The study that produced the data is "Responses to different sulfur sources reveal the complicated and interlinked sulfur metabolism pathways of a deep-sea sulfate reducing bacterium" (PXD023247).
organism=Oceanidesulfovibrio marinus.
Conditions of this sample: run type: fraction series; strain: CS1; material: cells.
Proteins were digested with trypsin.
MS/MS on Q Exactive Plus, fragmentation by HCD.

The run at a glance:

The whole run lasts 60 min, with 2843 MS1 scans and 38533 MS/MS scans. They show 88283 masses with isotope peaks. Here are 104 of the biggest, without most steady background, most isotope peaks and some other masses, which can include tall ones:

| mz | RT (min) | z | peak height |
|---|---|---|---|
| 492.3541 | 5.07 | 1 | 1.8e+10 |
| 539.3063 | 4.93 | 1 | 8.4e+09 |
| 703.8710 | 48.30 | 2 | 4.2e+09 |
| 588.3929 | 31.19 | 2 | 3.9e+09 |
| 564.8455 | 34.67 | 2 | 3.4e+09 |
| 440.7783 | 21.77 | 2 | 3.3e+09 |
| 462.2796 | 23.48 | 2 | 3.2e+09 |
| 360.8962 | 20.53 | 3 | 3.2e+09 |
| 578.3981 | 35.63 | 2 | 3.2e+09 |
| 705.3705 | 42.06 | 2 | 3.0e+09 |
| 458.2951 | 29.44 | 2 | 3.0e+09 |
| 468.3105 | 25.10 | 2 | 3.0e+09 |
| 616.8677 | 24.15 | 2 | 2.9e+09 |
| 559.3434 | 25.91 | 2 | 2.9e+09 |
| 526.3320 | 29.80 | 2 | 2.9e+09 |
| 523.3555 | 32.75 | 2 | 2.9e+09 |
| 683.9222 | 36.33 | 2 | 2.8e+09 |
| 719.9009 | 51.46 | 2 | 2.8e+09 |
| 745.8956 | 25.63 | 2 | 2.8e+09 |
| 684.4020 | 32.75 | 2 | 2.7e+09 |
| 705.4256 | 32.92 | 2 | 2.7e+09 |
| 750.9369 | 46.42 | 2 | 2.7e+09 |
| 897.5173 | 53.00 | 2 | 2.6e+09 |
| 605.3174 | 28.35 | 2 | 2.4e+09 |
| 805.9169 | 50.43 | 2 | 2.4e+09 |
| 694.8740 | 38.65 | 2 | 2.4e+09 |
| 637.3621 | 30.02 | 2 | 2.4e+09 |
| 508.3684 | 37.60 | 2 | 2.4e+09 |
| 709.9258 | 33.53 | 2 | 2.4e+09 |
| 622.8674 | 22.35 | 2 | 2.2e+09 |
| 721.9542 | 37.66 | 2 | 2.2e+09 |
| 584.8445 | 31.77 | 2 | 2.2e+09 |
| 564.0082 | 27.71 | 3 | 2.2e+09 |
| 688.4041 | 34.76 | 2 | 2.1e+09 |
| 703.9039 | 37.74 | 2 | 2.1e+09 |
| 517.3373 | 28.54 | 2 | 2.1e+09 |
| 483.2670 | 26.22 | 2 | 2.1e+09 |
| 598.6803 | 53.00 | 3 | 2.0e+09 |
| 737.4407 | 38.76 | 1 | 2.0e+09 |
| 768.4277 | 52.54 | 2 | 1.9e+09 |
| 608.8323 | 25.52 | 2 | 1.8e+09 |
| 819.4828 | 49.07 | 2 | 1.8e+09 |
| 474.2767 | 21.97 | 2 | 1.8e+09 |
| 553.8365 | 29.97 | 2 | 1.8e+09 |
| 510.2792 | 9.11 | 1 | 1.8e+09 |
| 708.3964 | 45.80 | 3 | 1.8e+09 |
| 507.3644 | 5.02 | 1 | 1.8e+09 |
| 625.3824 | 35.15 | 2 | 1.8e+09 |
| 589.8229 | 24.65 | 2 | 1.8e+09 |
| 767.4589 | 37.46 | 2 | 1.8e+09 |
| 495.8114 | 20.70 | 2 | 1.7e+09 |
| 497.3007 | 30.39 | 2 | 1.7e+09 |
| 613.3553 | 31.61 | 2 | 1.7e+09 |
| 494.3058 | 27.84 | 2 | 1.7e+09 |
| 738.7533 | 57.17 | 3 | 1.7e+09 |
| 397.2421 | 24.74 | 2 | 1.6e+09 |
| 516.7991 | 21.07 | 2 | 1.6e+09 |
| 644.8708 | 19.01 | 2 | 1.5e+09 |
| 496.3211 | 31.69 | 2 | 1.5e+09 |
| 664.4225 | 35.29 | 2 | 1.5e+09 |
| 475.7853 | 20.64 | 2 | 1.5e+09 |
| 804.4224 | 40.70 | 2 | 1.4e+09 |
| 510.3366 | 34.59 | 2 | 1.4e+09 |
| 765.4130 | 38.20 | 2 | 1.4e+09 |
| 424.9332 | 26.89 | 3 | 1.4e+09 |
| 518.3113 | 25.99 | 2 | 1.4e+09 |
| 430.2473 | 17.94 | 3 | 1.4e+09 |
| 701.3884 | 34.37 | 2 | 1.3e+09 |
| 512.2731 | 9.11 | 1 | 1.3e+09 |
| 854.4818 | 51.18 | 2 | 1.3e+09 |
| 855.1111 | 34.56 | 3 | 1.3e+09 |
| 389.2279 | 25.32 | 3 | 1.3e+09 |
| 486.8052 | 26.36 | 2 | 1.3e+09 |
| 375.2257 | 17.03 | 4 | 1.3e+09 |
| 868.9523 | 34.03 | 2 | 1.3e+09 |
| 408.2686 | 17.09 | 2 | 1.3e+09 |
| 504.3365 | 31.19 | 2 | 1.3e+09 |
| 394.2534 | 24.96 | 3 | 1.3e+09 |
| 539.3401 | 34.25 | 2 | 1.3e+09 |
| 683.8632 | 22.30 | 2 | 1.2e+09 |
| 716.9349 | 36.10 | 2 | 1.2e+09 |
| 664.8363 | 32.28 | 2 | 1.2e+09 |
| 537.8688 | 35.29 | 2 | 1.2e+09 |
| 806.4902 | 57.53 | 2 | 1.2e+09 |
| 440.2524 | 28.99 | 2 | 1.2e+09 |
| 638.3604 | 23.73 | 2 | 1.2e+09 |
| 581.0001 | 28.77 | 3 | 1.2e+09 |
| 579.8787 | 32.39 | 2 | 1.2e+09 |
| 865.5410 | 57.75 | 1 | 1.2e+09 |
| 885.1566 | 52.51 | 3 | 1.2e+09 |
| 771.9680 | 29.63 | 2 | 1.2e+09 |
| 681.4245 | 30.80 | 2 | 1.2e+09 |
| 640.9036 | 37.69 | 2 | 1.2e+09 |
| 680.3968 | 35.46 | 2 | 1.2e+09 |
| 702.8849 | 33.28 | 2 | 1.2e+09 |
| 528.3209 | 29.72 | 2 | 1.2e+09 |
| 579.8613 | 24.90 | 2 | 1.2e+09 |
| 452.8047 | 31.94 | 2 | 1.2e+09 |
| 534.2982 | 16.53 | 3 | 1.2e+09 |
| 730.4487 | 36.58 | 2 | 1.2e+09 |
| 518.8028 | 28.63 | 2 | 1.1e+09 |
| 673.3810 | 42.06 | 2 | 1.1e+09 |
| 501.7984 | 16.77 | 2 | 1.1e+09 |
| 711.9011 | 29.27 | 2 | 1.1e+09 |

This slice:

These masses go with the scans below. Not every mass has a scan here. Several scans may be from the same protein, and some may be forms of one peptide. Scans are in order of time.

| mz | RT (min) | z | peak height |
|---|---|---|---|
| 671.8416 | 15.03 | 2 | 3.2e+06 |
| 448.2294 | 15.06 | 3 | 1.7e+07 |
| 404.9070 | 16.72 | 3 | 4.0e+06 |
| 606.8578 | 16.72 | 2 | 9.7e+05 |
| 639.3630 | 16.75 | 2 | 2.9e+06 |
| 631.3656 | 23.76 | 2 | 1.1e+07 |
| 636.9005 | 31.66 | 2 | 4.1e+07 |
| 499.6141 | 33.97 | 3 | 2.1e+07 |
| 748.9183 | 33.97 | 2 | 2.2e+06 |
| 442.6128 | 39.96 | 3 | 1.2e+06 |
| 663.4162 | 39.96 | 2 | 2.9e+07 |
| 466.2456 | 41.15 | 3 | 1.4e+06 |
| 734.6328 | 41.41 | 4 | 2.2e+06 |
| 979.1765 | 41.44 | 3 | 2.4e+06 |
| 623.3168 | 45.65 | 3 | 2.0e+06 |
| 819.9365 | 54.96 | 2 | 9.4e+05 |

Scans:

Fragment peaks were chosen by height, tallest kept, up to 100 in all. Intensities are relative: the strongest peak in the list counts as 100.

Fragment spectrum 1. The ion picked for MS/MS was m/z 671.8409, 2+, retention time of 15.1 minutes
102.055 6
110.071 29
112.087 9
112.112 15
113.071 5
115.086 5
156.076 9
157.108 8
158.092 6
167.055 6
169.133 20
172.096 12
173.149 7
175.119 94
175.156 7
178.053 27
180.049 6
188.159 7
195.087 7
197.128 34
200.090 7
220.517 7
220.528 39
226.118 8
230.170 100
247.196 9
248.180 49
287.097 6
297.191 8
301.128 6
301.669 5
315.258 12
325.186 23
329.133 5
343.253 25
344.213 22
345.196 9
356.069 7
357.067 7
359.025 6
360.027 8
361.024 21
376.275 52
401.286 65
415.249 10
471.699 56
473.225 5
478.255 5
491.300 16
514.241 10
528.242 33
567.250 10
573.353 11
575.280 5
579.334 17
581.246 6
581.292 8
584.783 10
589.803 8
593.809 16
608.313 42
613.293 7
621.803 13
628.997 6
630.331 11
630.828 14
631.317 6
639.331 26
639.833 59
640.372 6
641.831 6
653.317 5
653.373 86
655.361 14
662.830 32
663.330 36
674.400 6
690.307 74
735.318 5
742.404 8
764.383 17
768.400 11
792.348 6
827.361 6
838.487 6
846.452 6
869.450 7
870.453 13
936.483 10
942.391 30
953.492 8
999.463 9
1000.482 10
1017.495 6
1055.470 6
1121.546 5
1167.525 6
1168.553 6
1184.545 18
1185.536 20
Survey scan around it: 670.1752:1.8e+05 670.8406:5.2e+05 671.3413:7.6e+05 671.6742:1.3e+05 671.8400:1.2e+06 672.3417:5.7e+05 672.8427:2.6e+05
Annotation:
| m/z | ion |
|---|---|
| 175.119 | y1+ +R |
| 401.286 | y3+ +LL |
| 653.373 | y5+ +HD |
| 768.400 | y6+ +D |
| 999.463 | y8+ +AC[+57.0215] |
| 344.213 | b1+ +[+229.1629]-N |
| 415.249 | b2+ +A |
| 575.280 | b3+ +C[+57.0215] |
| 690.307 | b4+ +D |
| 827.361 | b5+ +H |
| 942.391 | b6+ +D |
| 471.699 | b6++ |
| 1055.470 | b7+ +L |
| 528.242 | b7++ |
| 1168.553 | b8+ +L |
| 584.783 | b8++ |
| 157.108 | y1-H2O+ |
| 158.092 | y1-NH3+ |
| 662.830 | parent-H2O++ |
| 663.330 | parent-NH3++ |
| 110.071 | imm. H |
| 112.087 | imm. R-NH3 |
| 230.170 | cleaved tag |
Best candidate: [+229.1629]-NAC[+57.0215]DHDLLR
Probability correct: 0.99

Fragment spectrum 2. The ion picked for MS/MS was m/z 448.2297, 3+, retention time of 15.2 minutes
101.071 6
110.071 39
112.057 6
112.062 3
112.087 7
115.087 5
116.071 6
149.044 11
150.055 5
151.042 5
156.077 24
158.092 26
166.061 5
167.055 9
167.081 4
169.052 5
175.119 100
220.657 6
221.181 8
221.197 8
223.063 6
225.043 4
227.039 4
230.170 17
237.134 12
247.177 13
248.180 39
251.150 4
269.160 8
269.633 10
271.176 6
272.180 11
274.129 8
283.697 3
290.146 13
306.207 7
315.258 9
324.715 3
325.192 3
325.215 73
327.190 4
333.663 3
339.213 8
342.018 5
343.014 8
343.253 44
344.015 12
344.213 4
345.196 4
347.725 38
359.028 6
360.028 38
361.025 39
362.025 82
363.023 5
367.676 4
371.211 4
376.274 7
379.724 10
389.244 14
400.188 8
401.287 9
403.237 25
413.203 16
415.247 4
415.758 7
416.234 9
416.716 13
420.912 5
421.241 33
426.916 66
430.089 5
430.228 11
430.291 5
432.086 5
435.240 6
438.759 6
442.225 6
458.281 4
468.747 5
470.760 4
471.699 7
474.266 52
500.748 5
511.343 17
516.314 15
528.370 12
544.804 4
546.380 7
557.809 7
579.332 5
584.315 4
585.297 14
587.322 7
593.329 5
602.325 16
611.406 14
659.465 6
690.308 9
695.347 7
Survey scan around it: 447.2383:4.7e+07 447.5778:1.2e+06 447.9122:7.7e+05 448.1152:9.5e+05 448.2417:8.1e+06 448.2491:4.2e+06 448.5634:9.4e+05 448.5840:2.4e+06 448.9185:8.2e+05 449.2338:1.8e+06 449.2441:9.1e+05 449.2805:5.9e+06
Same neutral mass as scan 1, at another charge and at about the same time. Shared peaks include that scan's b1+, b2+, b4+, b6++, y1+ and y3+.
Annotation:
| m/z | ion |
|---|---|
| 175.119 | y1+ +R |
| 401.287 | y3+ +LL |
| 516.314 | y4+ +D |
| 327.190 | y5++ +H |
| 344.213 | b1+ +[+229.1629]-N |
| 415.247 | b2+ +A |
| 690.308 | b4+ +C[+57.0215]D |
| 471.699 | b6++ +HD |
| 158.092 | y1-NH3+ |
| 271.176 | y2-NH3+ |
| 442.225 | parent-H2O+++ |
| 110.071 | imm. H |
| 112.087 | imm. R-NH3 |
| 230.170 | cleaved tag |
Best candidate: [+229.1629]-NAC[+57.0215]DHDLLR
Probability correct: 0.99

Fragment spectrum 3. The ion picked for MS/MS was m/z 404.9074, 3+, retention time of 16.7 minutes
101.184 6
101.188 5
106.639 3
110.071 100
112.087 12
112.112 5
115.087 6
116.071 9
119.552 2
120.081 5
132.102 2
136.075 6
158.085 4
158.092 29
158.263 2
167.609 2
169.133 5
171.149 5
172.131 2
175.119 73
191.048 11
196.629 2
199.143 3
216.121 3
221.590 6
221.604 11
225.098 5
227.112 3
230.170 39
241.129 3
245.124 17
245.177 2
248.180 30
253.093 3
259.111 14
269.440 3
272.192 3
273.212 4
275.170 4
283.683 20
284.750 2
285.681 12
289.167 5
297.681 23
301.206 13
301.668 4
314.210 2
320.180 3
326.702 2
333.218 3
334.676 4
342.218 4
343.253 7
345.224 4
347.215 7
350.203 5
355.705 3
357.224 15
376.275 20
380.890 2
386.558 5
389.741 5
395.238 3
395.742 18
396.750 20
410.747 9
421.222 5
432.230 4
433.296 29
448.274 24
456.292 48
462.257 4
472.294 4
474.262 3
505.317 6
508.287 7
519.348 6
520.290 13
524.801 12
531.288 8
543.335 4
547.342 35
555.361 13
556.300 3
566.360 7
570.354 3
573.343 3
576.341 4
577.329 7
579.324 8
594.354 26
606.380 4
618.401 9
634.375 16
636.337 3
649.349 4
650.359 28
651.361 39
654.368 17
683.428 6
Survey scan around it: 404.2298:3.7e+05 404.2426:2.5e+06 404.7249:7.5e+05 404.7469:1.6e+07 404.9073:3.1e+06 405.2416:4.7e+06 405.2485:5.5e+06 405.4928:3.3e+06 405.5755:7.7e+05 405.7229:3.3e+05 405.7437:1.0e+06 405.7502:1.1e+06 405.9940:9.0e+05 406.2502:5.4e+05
Annotation:
| m/z | ion |
|---|---|
| 175.119 | y1+ +R |
| 421.222 | y3+ +VM[+15.9949] |
| 520.290 | y4+ +V |
| 343.253 | b1+ +[+229.1629]-I |
| 594.354 | b3+ +NH |
| 297.681 | b3++ |
| 347.215 | b4++ +V |
| 396.750 | b5++ +V |
| 158.092 | y1-NH3+ |
| 357.224 | y3-CH4SO+ |
| 456.292 | y4-CH4SO+ |
| 555.361 | y5-CH4SO+ |
| 301.668 | y5-NH3++ |
| 576.341 | b3-H2O+ |
| 577.329 | b3-NH3+ |
| 289.167 | b3-NH3++ |
| 566.360 | a3+ |
| 110.071 | imm. H |
| 112.087 | imm. R-NH3 |
| 230.170 | cleaved tag |
Best candidate: [+229.1629]-INHVVVM[+15.9949]R
Probability correct: 0.90

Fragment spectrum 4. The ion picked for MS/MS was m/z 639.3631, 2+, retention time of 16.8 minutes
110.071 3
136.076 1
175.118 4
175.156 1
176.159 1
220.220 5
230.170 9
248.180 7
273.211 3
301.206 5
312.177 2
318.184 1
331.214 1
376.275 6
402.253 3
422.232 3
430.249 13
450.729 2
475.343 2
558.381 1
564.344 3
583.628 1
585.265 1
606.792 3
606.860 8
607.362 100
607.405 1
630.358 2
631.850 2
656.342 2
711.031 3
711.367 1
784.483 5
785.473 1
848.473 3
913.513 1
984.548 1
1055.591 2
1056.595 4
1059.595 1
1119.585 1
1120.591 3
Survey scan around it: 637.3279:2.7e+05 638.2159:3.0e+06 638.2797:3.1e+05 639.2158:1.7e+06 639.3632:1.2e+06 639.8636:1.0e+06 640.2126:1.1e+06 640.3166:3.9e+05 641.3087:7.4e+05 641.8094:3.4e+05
Annotation:
| m/z | ion |
|---|---|
| 376.275 | y1+ +K[+229.1629] |
| 475.343 | y2+ +V |
| 848.473 | y5+ +PEM[+15.9949] |
| 301.206 | b1+ +[+229.1629]-A |
| 430.249 | b2+ +E |
| 656.342 | b4+ +PE |
| 558.381 | y3-CH4SO+ |
| 913.513 | y6-CH4SO+ |
| 273.211 | a1+ |
| 402.253 | a2+ |
| 607.362 | parent-CH4SO++ |
| 630.358 | parent-H2O++ |
| 230.170 | cleaved tag |
Best candidate: [+229.1629]-AEPEM[+15.9949]VK[+229.1629]
Probability correct: 0.80

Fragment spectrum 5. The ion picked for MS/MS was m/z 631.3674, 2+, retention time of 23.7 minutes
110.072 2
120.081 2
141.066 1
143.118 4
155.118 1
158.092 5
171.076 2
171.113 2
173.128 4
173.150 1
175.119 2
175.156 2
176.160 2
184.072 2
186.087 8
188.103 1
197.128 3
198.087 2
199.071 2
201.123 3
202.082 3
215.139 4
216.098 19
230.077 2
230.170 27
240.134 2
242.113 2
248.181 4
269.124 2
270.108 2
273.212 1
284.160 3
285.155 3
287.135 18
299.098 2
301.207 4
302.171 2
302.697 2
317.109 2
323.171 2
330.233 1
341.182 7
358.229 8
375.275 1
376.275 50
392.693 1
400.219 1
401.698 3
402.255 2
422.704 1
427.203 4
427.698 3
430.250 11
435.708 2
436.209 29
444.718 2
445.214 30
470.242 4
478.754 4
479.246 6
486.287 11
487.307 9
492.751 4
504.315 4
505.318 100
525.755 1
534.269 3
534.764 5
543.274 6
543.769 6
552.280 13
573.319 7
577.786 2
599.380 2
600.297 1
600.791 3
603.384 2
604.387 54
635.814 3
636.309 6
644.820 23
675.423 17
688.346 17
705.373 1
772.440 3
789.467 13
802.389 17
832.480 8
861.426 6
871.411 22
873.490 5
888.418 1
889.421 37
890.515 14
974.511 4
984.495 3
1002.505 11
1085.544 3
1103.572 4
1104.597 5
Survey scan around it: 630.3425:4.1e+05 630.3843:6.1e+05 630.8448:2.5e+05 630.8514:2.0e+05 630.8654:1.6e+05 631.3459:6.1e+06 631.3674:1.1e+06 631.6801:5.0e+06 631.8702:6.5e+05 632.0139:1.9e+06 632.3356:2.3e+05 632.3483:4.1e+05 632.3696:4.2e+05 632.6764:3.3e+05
Annotation: -
Best candidate: not identified
Some peaks fit a peptide that may have been co-isolated: [+229.1629]-QQSDNSITNAVEK[+229.1629] [z=3] - y1+ 376.275, b2+ 486.287, y2+ 505.318, b3+ 573.319, y3+ 604.387, y4+ 675.423, b4+ 688.346, y5+ 789.467, b5+ 802.389, b6+ 889.421, y6+ 890.515, b7+ 1002.505

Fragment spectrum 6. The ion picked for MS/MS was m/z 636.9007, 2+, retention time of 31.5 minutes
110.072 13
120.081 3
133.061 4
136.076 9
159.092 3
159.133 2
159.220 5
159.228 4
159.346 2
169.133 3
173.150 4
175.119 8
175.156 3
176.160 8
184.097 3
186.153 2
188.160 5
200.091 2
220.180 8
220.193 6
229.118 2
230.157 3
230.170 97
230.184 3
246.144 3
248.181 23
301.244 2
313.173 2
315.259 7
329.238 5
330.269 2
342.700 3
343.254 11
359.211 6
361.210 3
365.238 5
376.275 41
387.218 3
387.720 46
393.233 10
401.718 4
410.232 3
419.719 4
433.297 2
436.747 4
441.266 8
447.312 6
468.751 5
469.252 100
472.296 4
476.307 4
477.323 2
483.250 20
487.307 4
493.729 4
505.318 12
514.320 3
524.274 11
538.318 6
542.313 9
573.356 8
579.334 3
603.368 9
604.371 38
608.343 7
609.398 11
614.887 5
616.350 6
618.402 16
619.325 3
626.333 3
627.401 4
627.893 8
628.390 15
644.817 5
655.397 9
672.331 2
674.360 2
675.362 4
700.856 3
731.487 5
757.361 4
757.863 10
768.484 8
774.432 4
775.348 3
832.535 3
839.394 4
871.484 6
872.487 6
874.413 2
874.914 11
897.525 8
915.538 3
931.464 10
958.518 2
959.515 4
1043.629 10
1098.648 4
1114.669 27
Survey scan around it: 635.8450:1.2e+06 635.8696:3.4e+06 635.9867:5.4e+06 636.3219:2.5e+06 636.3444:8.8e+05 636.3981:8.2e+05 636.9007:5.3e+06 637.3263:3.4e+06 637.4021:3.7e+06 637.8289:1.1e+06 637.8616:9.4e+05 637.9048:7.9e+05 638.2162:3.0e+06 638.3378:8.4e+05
Annotation:
| m/z | ion |
|---|---|
| 376.275 | y1+ +K[+229.1629] |
| 505.318 | y2+ +E |
| 618.402 | y3+ +L |
| 731.487 | y4+ +I |
| 832.535 | y5+ +T |
| 441.266 | b2+ +[+229.1629]-PN |
| 542.313 | b3+ +T |
| 655.397 | b4+ +I |
| 768.484 | b5+ +L |
| 897.525 | b6+ +E |
| 487.307 | y2-H2O+ |
| 514.320 | a3+ |
| 627.401 | a4+ |
| 627.893 | parent-H2O++ |
| 628.390 | parent-NH3++ |
| 230.170 | cleaved tag |
Best candidate: [+229.1629]-PNTILEK[+229.1629]
Probability correct: 0.98

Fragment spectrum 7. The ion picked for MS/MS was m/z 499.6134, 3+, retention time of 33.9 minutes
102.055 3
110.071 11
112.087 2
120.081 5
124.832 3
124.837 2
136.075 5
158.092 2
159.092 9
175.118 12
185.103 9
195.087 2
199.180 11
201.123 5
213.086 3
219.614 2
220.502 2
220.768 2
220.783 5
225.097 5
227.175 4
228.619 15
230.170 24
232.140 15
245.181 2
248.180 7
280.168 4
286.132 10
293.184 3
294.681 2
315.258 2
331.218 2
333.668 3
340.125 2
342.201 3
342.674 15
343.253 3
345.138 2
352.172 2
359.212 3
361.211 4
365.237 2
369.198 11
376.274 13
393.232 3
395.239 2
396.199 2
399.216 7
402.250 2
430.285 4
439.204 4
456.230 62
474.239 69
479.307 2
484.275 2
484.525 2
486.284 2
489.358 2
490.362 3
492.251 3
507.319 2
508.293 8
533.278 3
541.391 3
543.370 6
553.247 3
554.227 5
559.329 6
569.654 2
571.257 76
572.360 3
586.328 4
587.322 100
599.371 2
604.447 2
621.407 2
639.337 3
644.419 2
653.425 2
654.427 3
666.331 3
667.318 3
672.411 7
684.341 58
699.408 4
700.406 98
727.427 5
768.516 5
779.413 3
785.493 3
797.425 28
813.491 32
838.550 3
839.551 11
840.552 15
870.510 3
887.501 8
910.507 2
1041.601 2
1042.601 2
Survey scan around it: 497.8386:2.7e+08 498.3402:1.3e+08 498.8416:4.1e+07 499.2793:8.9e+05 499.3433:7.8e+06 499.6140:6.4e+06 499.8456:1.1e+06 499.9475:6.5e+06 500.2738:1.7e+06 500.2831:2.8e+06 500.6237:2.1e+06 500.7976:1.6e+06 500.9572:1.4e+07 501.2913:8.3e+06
Annotation:
| m/z | ion |
|---|---|
| 175.118 | y1+ +R |
| 232.140 | y2+ +G |
| 369.198 | y3+ +H |
| 185.103 | y3++ |
| 456.230 | y4+ +S |
| 228.619 | y4++ |
| 571.257 | y5+ +D |
| 286.132 | y5++ |
| 684.341 | y6+ +L |
| 342.674 | y6++ |
| 797.425 | y7+ +L |
| 399.216 | y7++ |
| 910.507 | y8+ +L |
| 359.212 | b1+ +[+229.1629]-E |
| 474.239 | b2+ +D |
| 587.322 | b3+ +I |
| 700.406 | b4+ +L |
| 813.491 | b5+ +L |
| 1041.601 | b7+ +LD |
| 158.092 | y1-NH3+ |
| 352.172 | y3-NH3+ |
| 439.204 | y4-NH3+ |
| 219.614 | y4-H2O++ |
| 553.247 | y5-H2O+ |
| 554.227 | y5-NH3+ |
| 666.331 | y6-H2O+ |
| 667.318 | y6-NH3+ |
| 333.668 | y6-H2O++ |
| 779.413 | y7-H2O+ |
| 331.218 | a1+ |
| 559.329 | a3+ |
| 672.411 | a4+ |
| 785.493 | a5+ |
| 195.087 | int. HG |
| 199.180 | int. IL-CO |
| 225.097 | int. SH |
| 227.175 | int. IL |
| 340.125 | int. DSH |
| 342.201 | int. DIL |
| 102.055 | imm. E |
| 110.071 | imm. H |
| 112.087 | imm. R-NH3 |
| 230.170 | cleaved tag |
| 1042.601 | b7+ 13C |
Best candidate: [+229.1629]-EDILLLDSHGR
Probability correct: 0.99

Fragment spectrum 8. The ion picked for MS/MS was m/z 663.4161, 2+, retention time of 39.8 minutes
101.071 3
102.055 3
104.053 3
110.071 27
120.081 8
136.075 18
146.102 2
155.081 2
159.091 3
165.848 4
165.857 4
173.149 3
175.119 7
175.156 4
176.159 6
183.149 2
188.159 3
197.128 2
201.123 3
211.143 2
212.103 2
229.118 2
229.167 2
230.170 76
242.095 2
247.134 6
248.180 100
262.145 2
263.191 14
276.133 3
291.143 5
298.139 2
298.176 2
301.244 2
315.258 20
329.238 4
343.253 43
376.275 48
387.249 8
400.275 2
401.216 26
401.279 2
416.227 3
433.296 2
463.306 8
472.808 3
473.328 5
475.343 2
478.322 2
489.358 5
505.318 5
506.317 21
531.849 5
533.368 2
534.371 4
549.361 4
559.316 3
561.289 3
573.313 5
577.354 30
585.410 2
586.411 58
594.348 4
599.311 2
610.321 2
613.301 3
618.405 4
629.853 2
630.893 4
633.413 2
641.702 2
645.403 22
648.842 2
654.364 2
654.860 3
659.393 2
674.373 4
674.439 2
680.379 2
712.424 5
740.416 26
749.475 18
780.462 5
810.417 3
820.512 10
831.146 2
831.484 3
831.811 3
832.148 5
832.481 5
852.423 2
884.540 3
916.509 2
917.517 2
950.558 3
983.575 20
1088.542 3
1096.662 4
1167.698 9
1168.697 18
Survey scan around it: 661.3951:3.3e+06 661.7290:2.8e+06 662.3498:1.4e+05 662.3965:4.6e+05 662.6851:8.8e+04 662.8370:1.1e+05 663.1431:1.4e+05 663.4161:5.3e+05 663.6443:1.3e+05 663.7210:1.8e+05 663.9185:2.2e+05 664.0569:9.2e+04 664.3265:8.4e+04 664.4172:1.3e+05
Annotation:
| m/z | ion |
|---|---|
| 376.275 | y1+ +K[+229.1629] |
| 489.358 | y2+ +I |
| 586.411 | y3+ +P |
| 749.475 | y4+ +Y |
| 820.512 | y5+ +A |
| 983.575 | y6+ +Y |
| 343.253 | b1+ +[+229.1629]-I |
| 506.317 | b2+ +Y |
| 577.354 | b3+ +A |
| 740.416 | b4+ +Y |
| 950.558 | b6+ +PI |
| 315.258 | a1+ |
| 478.322 | a2+ |
| 549.361 | a3+ |
| 712.424 | a4+ |
| 136.075 | imm. Y |
| 230.170 | cleaved tag |
Best candidate: [+229.1629]-IYAYPIK[+229.1629]
Probability correct: 0.99

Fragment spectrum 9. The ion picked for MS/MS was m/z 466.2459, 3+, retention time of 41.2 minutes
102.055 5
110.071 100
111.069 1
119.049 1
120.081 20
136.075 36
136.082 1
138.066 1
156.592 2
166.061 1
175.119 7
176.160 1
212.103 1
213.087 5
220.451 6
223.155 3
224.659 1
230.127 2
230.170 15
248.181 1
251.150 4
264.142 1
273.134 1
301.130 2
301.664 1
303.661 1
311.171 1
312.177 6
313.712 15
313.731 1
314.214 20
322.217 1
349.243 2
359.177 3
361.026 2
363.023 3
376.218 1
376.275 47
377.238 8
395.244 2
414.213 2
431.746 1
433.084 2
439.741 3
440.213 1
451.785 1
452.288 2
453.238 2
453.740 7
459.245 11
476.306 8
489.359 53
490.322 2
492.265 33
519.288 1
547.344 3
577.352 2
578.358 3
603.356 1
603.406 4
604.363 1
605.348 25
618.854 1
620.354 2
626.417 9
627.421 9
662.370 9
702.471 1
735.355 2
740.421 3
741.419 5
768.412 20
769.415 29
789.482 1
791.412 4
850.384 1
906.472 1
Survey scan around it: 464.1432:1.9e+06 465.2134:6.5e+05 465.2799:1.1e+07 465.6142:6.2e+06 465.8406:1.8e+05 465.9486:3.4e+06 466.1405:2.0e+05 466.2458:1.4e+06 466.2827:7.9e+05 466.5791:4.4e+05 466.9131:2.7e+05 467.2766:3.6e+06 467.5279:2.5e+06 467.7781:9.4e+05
Annotation:
| m/z | ion |
|---|---|
| 175.119 | y1+ +R |
| 312.177 | y2+ +H |
| 156.592 | y2++ |
| 459.245 | y3+ +F |
| 230.127 | y3++ |
| 303.661 | y4++ +F |
| 735.355 | y5+ +E |
| 850.384 | y6+ +D |
| 377.238 | b1+ +[+229.1629]-F |
| 476.306 | b2+ +V |
| 547.344 | b3+ +A |
| 662.370 | b4+ +D |
| 791.412 | b5+ +E |
| 359.177 | y5-H2O++ |
| 349.243 | a1+ |
| 102.055 | imm. E |
| 110.071 | imm. H |
| 120.081 | imm. F |
| 230.170 | cleaved tag |
Best candidate: [+229.1629]-FVADEFFHR
Probability correct: 0.99
Apparently also in the isolation window: [+229.1629]-FDIYHLK[+229.1629] [z=3] - y1+ 376.275, y2+ 489.359, b2+ 492.265, b3+ 605.348, y3+ 626.417, b4+ 768.412, y4+ 789.482

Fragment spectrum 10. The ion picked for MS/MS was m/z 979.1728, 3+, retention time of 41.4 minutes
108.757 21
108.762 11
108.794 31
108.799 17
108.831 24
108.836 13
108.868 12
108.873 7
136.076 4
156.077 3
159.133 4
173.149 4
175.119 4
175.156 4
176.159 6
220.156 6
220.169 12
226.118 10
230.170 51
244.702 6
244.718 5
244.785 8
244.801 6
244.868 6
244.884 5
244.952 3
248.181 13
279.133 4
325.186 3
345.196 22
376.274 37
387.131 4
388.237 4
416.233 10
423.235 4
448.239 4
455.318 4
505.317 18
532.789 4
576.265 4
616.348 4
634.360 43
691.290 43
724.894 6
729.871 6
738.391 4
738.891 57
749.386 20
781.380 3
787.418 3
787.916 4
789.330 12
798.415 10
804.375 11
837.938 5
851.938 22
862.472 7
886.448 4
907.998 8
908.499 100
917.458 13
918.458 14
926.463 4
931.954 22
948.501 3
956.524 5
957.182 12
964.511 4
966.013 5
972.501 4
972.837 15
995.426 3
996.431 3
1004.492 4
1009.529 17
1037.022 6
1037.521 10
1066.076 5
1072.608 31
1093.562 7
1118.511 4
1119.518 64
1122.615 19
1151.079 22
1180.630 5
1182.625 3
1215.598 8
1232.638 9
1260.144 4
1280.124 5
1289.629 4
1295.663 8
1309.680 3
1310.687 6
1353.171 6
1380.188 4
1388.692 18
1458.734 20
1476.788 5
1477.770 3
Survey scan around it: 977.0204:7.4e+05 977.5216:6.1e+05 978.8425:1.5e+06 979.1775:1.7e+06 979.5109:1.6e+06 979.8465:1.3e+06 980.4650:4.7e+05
Annotation:
| m/z | ion |
|---|---|
| 376.274 | y1+ +K[+229.1629] |
| 505.317 | y2+ +E |
| 634.360 | y3+ +E |
| 749.386 | y4+ +D |
| 862.472 | y5+ +I |
| 1072.608 | y7+ +PL |
| 1232.638 | y8+ +C[+57.0215] |
| 1458.734 | y10+ +PE |
| 729.871 | y10++ |
| 908.499 | y11++ +K[+229.1629] |
| 966.013 | y12++ +D |
| 1009.529 | y13++ +S |
| 1066.076 | y14++ +I |
| 1122.615 | y15++ +L |
| 1260.144 | y17++ +C[+57.0215]D |
| 1295.663 | y18++ +A |
| 345.196 | b1+ +[+229.1629]-D |
| 416.233 | b2+ +A |
| 576.265 | b3+ +C[+57.0215] |
| 691.290 | b4+ +D |
| 804.375 | b5+ +L |
| 917.458 | b6+ +I |
| 1004.492 | b7+ +S |
| 1119.518 | b8+ +D |
| 1476.788 | b9+ +K[+229.1629] |
| 738.891 | b9++ |
| 787.418 | b10++ +P |
| 851.938 | b11++ +E |
| 931.954 | b12++ +C[+57.0215] |
| 1037.022 | b14++ +PL |
| 1093.562 | b15++ +I |
| 1151.079 | b16++ +D |
| 1215.598 | b17++ +E |
| 1280.124 | b18++ +E |
| 616.348 | y3-H2O+ |
| 388.237 | a2+ |
| 972.837 | parent-H2O+++ |
| 387.131 | int. PEC[+57.0215] |
| 455.318 | int. K[+229.1629]P |
| 230.170 | cleaved tag |
| 787.916 | b10++ 13C |
| 918.458 | b6+ 13C |
| 1037.521 | b14++ 13C |
Best candidate: [+229.1629]-DAC[+57.0215]DLISDK[+229.1629]PEC[+57.0215]PLIDEEK[+229.1629] at M+1
Probability correct: 0.99

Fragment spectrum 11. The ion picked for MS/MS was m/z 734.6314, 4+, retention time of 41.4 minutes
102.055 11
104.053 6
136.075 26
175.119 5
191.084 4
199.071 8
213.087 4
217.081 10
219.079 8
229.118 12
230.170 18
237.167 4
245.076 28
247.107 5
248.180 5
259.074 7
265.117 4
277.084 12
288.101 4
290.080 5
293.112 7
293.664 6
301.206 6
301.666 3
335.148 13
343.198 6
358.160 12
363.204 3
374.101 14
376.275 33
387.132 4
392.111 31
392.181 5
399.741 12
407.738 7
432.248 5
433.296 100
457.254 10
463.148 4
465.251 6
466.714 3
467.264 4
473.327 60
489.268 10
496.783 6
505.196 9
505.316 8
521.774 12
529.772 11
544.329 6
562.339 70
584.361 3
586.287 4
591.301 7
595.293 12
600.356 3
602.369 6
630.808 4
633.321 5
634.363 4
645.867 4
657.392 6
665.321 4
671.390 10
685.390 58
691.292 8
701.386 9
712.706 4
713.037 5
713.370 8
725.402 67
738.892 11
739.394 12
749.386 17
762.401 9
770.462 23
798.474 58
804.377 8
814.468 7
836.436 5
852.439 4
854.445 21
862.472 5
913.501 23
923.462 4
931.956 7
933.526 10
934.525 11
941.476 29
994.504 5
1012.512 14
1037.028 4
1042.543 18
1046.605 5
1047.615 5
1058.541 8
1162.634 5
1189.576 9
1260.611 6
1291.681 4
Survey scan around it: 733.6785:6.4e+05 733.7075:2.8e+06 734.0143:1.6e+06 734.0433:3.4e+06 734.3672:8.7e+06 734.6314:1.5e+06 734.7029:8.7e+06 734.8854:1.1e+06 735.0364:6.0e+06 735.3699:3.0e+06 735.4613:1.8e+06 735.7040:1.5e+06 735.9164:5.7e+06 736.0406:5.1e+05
Annotation:
| m/z | ion |
|---|---|
| 376.275 | y1+ +K[+229.1629] |
| 505.316 | y2+ +E |
| 634.363 | y3+ +E |
| 749.386 | y4+ +D |
| 862.472 | y5+ +I |
| 691.292 | b4+ |
| 804.377 | b5+ +L |
| 738.892 | b9++ |
| 931.956 | b12++ +PEC[+57.0215] |
| 1037.028 | b14++ +PL |
| 102.055 | imm. E |
| 230.170 | cleaved tag |
| 739.394 | b9++ 13C |
Best candidate: [+229.1629]-DAC[+57.0215]DLISDK[+229.1629]PEC[+57.0215]PLIDEEK[+229.1629] at M+1
Probability correct: 0.90

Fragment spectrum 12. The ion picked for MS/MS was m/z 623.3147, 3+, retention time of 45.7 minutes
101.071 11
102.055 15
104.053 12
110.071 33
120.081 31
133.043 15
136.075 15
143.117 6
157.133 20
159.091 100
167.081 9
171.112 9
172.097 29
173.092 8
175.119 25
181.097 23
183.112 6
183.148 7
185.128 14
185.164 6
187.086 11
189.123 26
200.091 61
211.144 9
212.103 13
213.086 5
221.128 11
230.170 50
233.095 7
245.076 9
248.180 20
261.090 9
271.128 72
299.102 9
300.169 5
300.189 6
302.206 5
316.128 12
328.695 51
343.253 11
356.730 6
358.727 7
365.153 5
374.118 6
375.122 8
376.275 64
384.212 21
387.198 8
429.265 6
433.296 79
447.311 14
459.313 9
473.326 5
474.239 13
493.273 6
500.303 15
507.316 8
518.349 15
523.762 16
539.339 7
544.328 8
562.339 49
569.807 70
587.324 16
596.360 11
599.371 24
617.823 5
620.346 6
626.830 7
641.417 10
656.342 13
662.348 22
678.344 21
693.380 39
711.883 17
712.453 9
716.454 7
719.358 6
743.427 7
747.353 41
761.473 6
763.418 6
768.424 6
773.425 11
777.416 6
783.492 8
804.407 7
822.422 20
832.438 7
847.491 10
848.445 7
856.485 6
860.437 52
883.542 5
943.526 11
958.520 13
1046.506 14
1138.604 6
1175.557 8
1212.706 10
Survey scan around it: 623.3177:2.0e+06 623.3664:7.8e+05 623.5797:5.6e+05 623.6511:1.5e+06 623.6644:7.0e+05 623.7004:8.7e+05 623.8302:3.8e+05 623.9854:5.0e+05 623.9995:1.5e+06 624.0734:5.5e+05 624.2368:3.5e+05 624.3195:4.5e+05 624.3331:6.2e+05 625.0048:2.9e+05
Annotation:
| m/z | ion |
|---|---|
| 376.275 | y1+ +K[+229.1629] |
| 433.296 | y2+ +G |
| 562.339 | y3+ +E |
| 693.380 | y4+ +M |
| 822.422 | y5+ +E |
| 474.239 | b2+ +[+229.1629]-ED |
| 587.324 | b3+ +I |
| 747.353 | b4+ +C[+57.0215] |
| 860.437 | b5+ +L |
| 1046.506 | b6+ +W |
| 1175.557 | b7+ +E |
| 544.328 | y3-H2O+ |
| 804.407 | y5-H2O+ |
| 719.358 | a4+ |
| 832.438 | a5+ |
| 102.055 | imm. E |
| 104.053 | imm. M |
| 133.043 | imm. C(cam) |
| 159.091 | imm. W |
| 230.170 | cleaved tag |
Best candidate: [+229.1629]-EDIC[+57.0215]LWEMEGK[+229.1629]
Probability correct: 0.99
Apparently also in the isolation window: [+229.1629]-IIGQIELTDLRPDR [z=3] - y1+ 175.119, y3+ 387.198, b4+ 641.417, b6+ 883.542, b9+ 1212.706

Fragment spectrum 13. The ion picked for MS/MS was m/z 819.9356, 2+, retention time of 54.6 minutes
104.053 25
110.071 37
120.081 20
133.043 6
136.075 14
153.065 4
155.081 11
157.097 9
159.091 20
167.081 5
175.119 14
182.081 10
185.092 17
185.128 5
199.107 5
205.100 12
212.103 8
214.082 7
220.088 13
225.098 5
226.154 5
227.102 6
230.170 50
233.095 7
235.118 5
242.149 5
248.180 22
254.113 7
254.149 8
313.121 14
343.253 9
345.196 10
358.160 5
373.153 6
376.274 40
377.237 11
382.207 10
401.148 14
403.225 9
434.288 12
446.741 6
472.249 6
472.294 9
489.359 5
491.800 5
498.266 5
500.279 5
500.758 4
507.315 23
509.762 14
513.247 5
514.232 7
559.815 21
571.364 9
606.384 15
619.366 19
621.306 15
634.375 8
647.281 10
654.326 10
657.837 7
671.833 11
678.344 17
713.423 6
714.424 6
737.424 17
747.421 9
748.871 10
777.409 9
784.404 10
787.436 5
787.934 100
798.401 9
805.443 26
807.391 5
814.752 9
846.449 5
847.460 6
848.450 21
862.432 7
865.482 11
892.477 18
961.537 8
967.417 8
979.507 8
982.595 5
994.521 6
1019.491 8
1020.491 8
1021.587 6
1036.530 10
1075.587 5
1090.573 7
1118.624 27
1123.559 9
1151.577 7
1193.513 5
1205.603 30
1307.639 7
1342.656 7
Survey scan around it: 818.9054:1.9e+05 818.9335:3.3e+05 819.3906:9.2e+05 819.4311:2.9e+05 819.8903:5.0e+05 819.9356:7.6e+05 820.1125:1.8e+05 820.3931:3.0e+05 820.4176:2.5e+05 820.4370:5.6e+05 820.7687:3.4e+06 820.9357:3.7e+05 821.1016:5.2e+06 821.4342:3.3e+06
Annotation:
| m/z | ion |
|---|---|
| 175.119 | y1+ +R |
| 345.196 | b1+ +[+229.1629]-D |
| 571.364 | b3+ +LL |
| 1075.587 | b7+ |
| 500.279 | y4-CH4SO+ |
| 787.934 | parent-CH4SO++ |
| 104.053 | imm. M |
| 120.081 | imm. F |
| 230.170 | cleaved tag |
Best candidate: [+229.1629]-DLLLFEDELM[+15.9949]R
Probability correct: 0.30
Apparently also in the isolation window: [+229.1629]-FWDVALEDHPGVQMVMK[+229.1629] [z=3] - y1+ 376.274, y2+ 507.315, y3+ 606.384, b3+ 678.344, y4+ 737.424, b4+ 777.409, b5+ 848.450, y5+ 865.482, b6+ 961.537, b7+ 1090.573, y8+ 1118.624, b8+ 1205.603, b9+ 1342.656

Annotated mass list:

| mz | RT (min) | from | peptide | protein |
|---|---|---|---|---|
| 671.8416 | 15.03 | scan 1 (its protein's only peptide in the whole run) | [+229.1629]-NAC[+57.0215]DHDLLR | 2-hydroxyacyl-CoA dehydratase (A0ABX6NHC8) (rests on one peptide) |
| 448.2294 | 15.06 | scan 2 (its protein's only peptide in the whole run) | [+229.1629]-NAC[+57.0215]DHDLLR | 2-hydroxyacyl-CoA dehydratase (A0ABX6NHC8) (rests on one peptide) |
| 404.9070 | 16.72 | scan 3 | [+229.1629]-INHVVVM[+15.9949]R | histidine kinase (A0A6P1ZC64) |
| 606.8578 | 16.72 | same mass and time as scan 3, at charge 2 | [+229.1629]-INHVVVM[+15.9949]R | histidine kinase (A0A6P1ZC64) |
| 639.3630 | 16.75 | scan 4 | [+229.1629]-AEPEM[+15.9949]VK[+229.1629] (uncertain) | histidine kinase (A0A6P1ZC64), if the peptide is right |
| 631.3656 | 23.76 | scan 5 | unknown | - |
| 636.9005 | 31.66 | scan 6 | [+229.1629]-PNTILEK[+229.1629] | gltA |
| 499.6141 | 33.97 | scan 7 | [+229.1629]-EDILLLDSHGR | histidine kinase (A0A6P1ZC64) |
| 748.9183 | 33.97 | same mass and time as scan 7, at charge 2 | [+229.1629]-EDILLLDSHGR | histidine kinase (A0A6P1ZC64) |
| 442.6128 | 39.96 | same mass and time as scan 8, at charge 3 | [+229.1629]-IYAYPIK[+229.1629] | histidine kinase (A0A6P1ZC64) |
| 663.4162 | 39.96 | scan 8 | [+229.1629]-IYAYPIK[+229.1629] | histidine kinase (A0A6P1ZC64) |
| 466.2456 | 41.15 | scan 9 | [+229.1629]-FVADEFFHR | gltA |
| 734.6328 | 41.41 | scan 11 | [+229.1629]-DAC[+57.0215]DLISDK[+229.1629]PEC[+57.0215]PLIDEEK[+229.1629] at M+1 | gltA |
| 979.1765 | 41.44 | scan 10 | [+229.1629]-DAC[+57.0215]DLISDK[+229.1629]PEC[+57.0215]PLIDEEK[+229.1629] at M+1 | gltA |
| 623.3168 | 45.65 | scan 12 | [+229.1629]-EDIC[+57.0215]LWEMEGK[+229.1629] | histidine kinase (A0A6P1ZC64) |
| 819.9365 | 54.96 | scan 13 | [+229.1629]-DLLLFEDELM[+15.9949]R (only a guess) | gltA, if the peptide is right |

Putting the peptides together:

- Scans 3, 7, 8 and 12: 4 peptides of histidine kinase (DQK91_18415, A0A6P1ZC64). These scans cover residues 15-25, 163-173, 249-255 and 261-268 of its 541 residues. Scan 4 may belong here too.
- Scans 6, 9, 10 and 11: 3 peptides of NADPH-dependent glutamate synthase (gltA, A0ABX6NG49). These scans cover residues 2-8 and 407-434 of its 757 residues. Scan 13 may belong here too.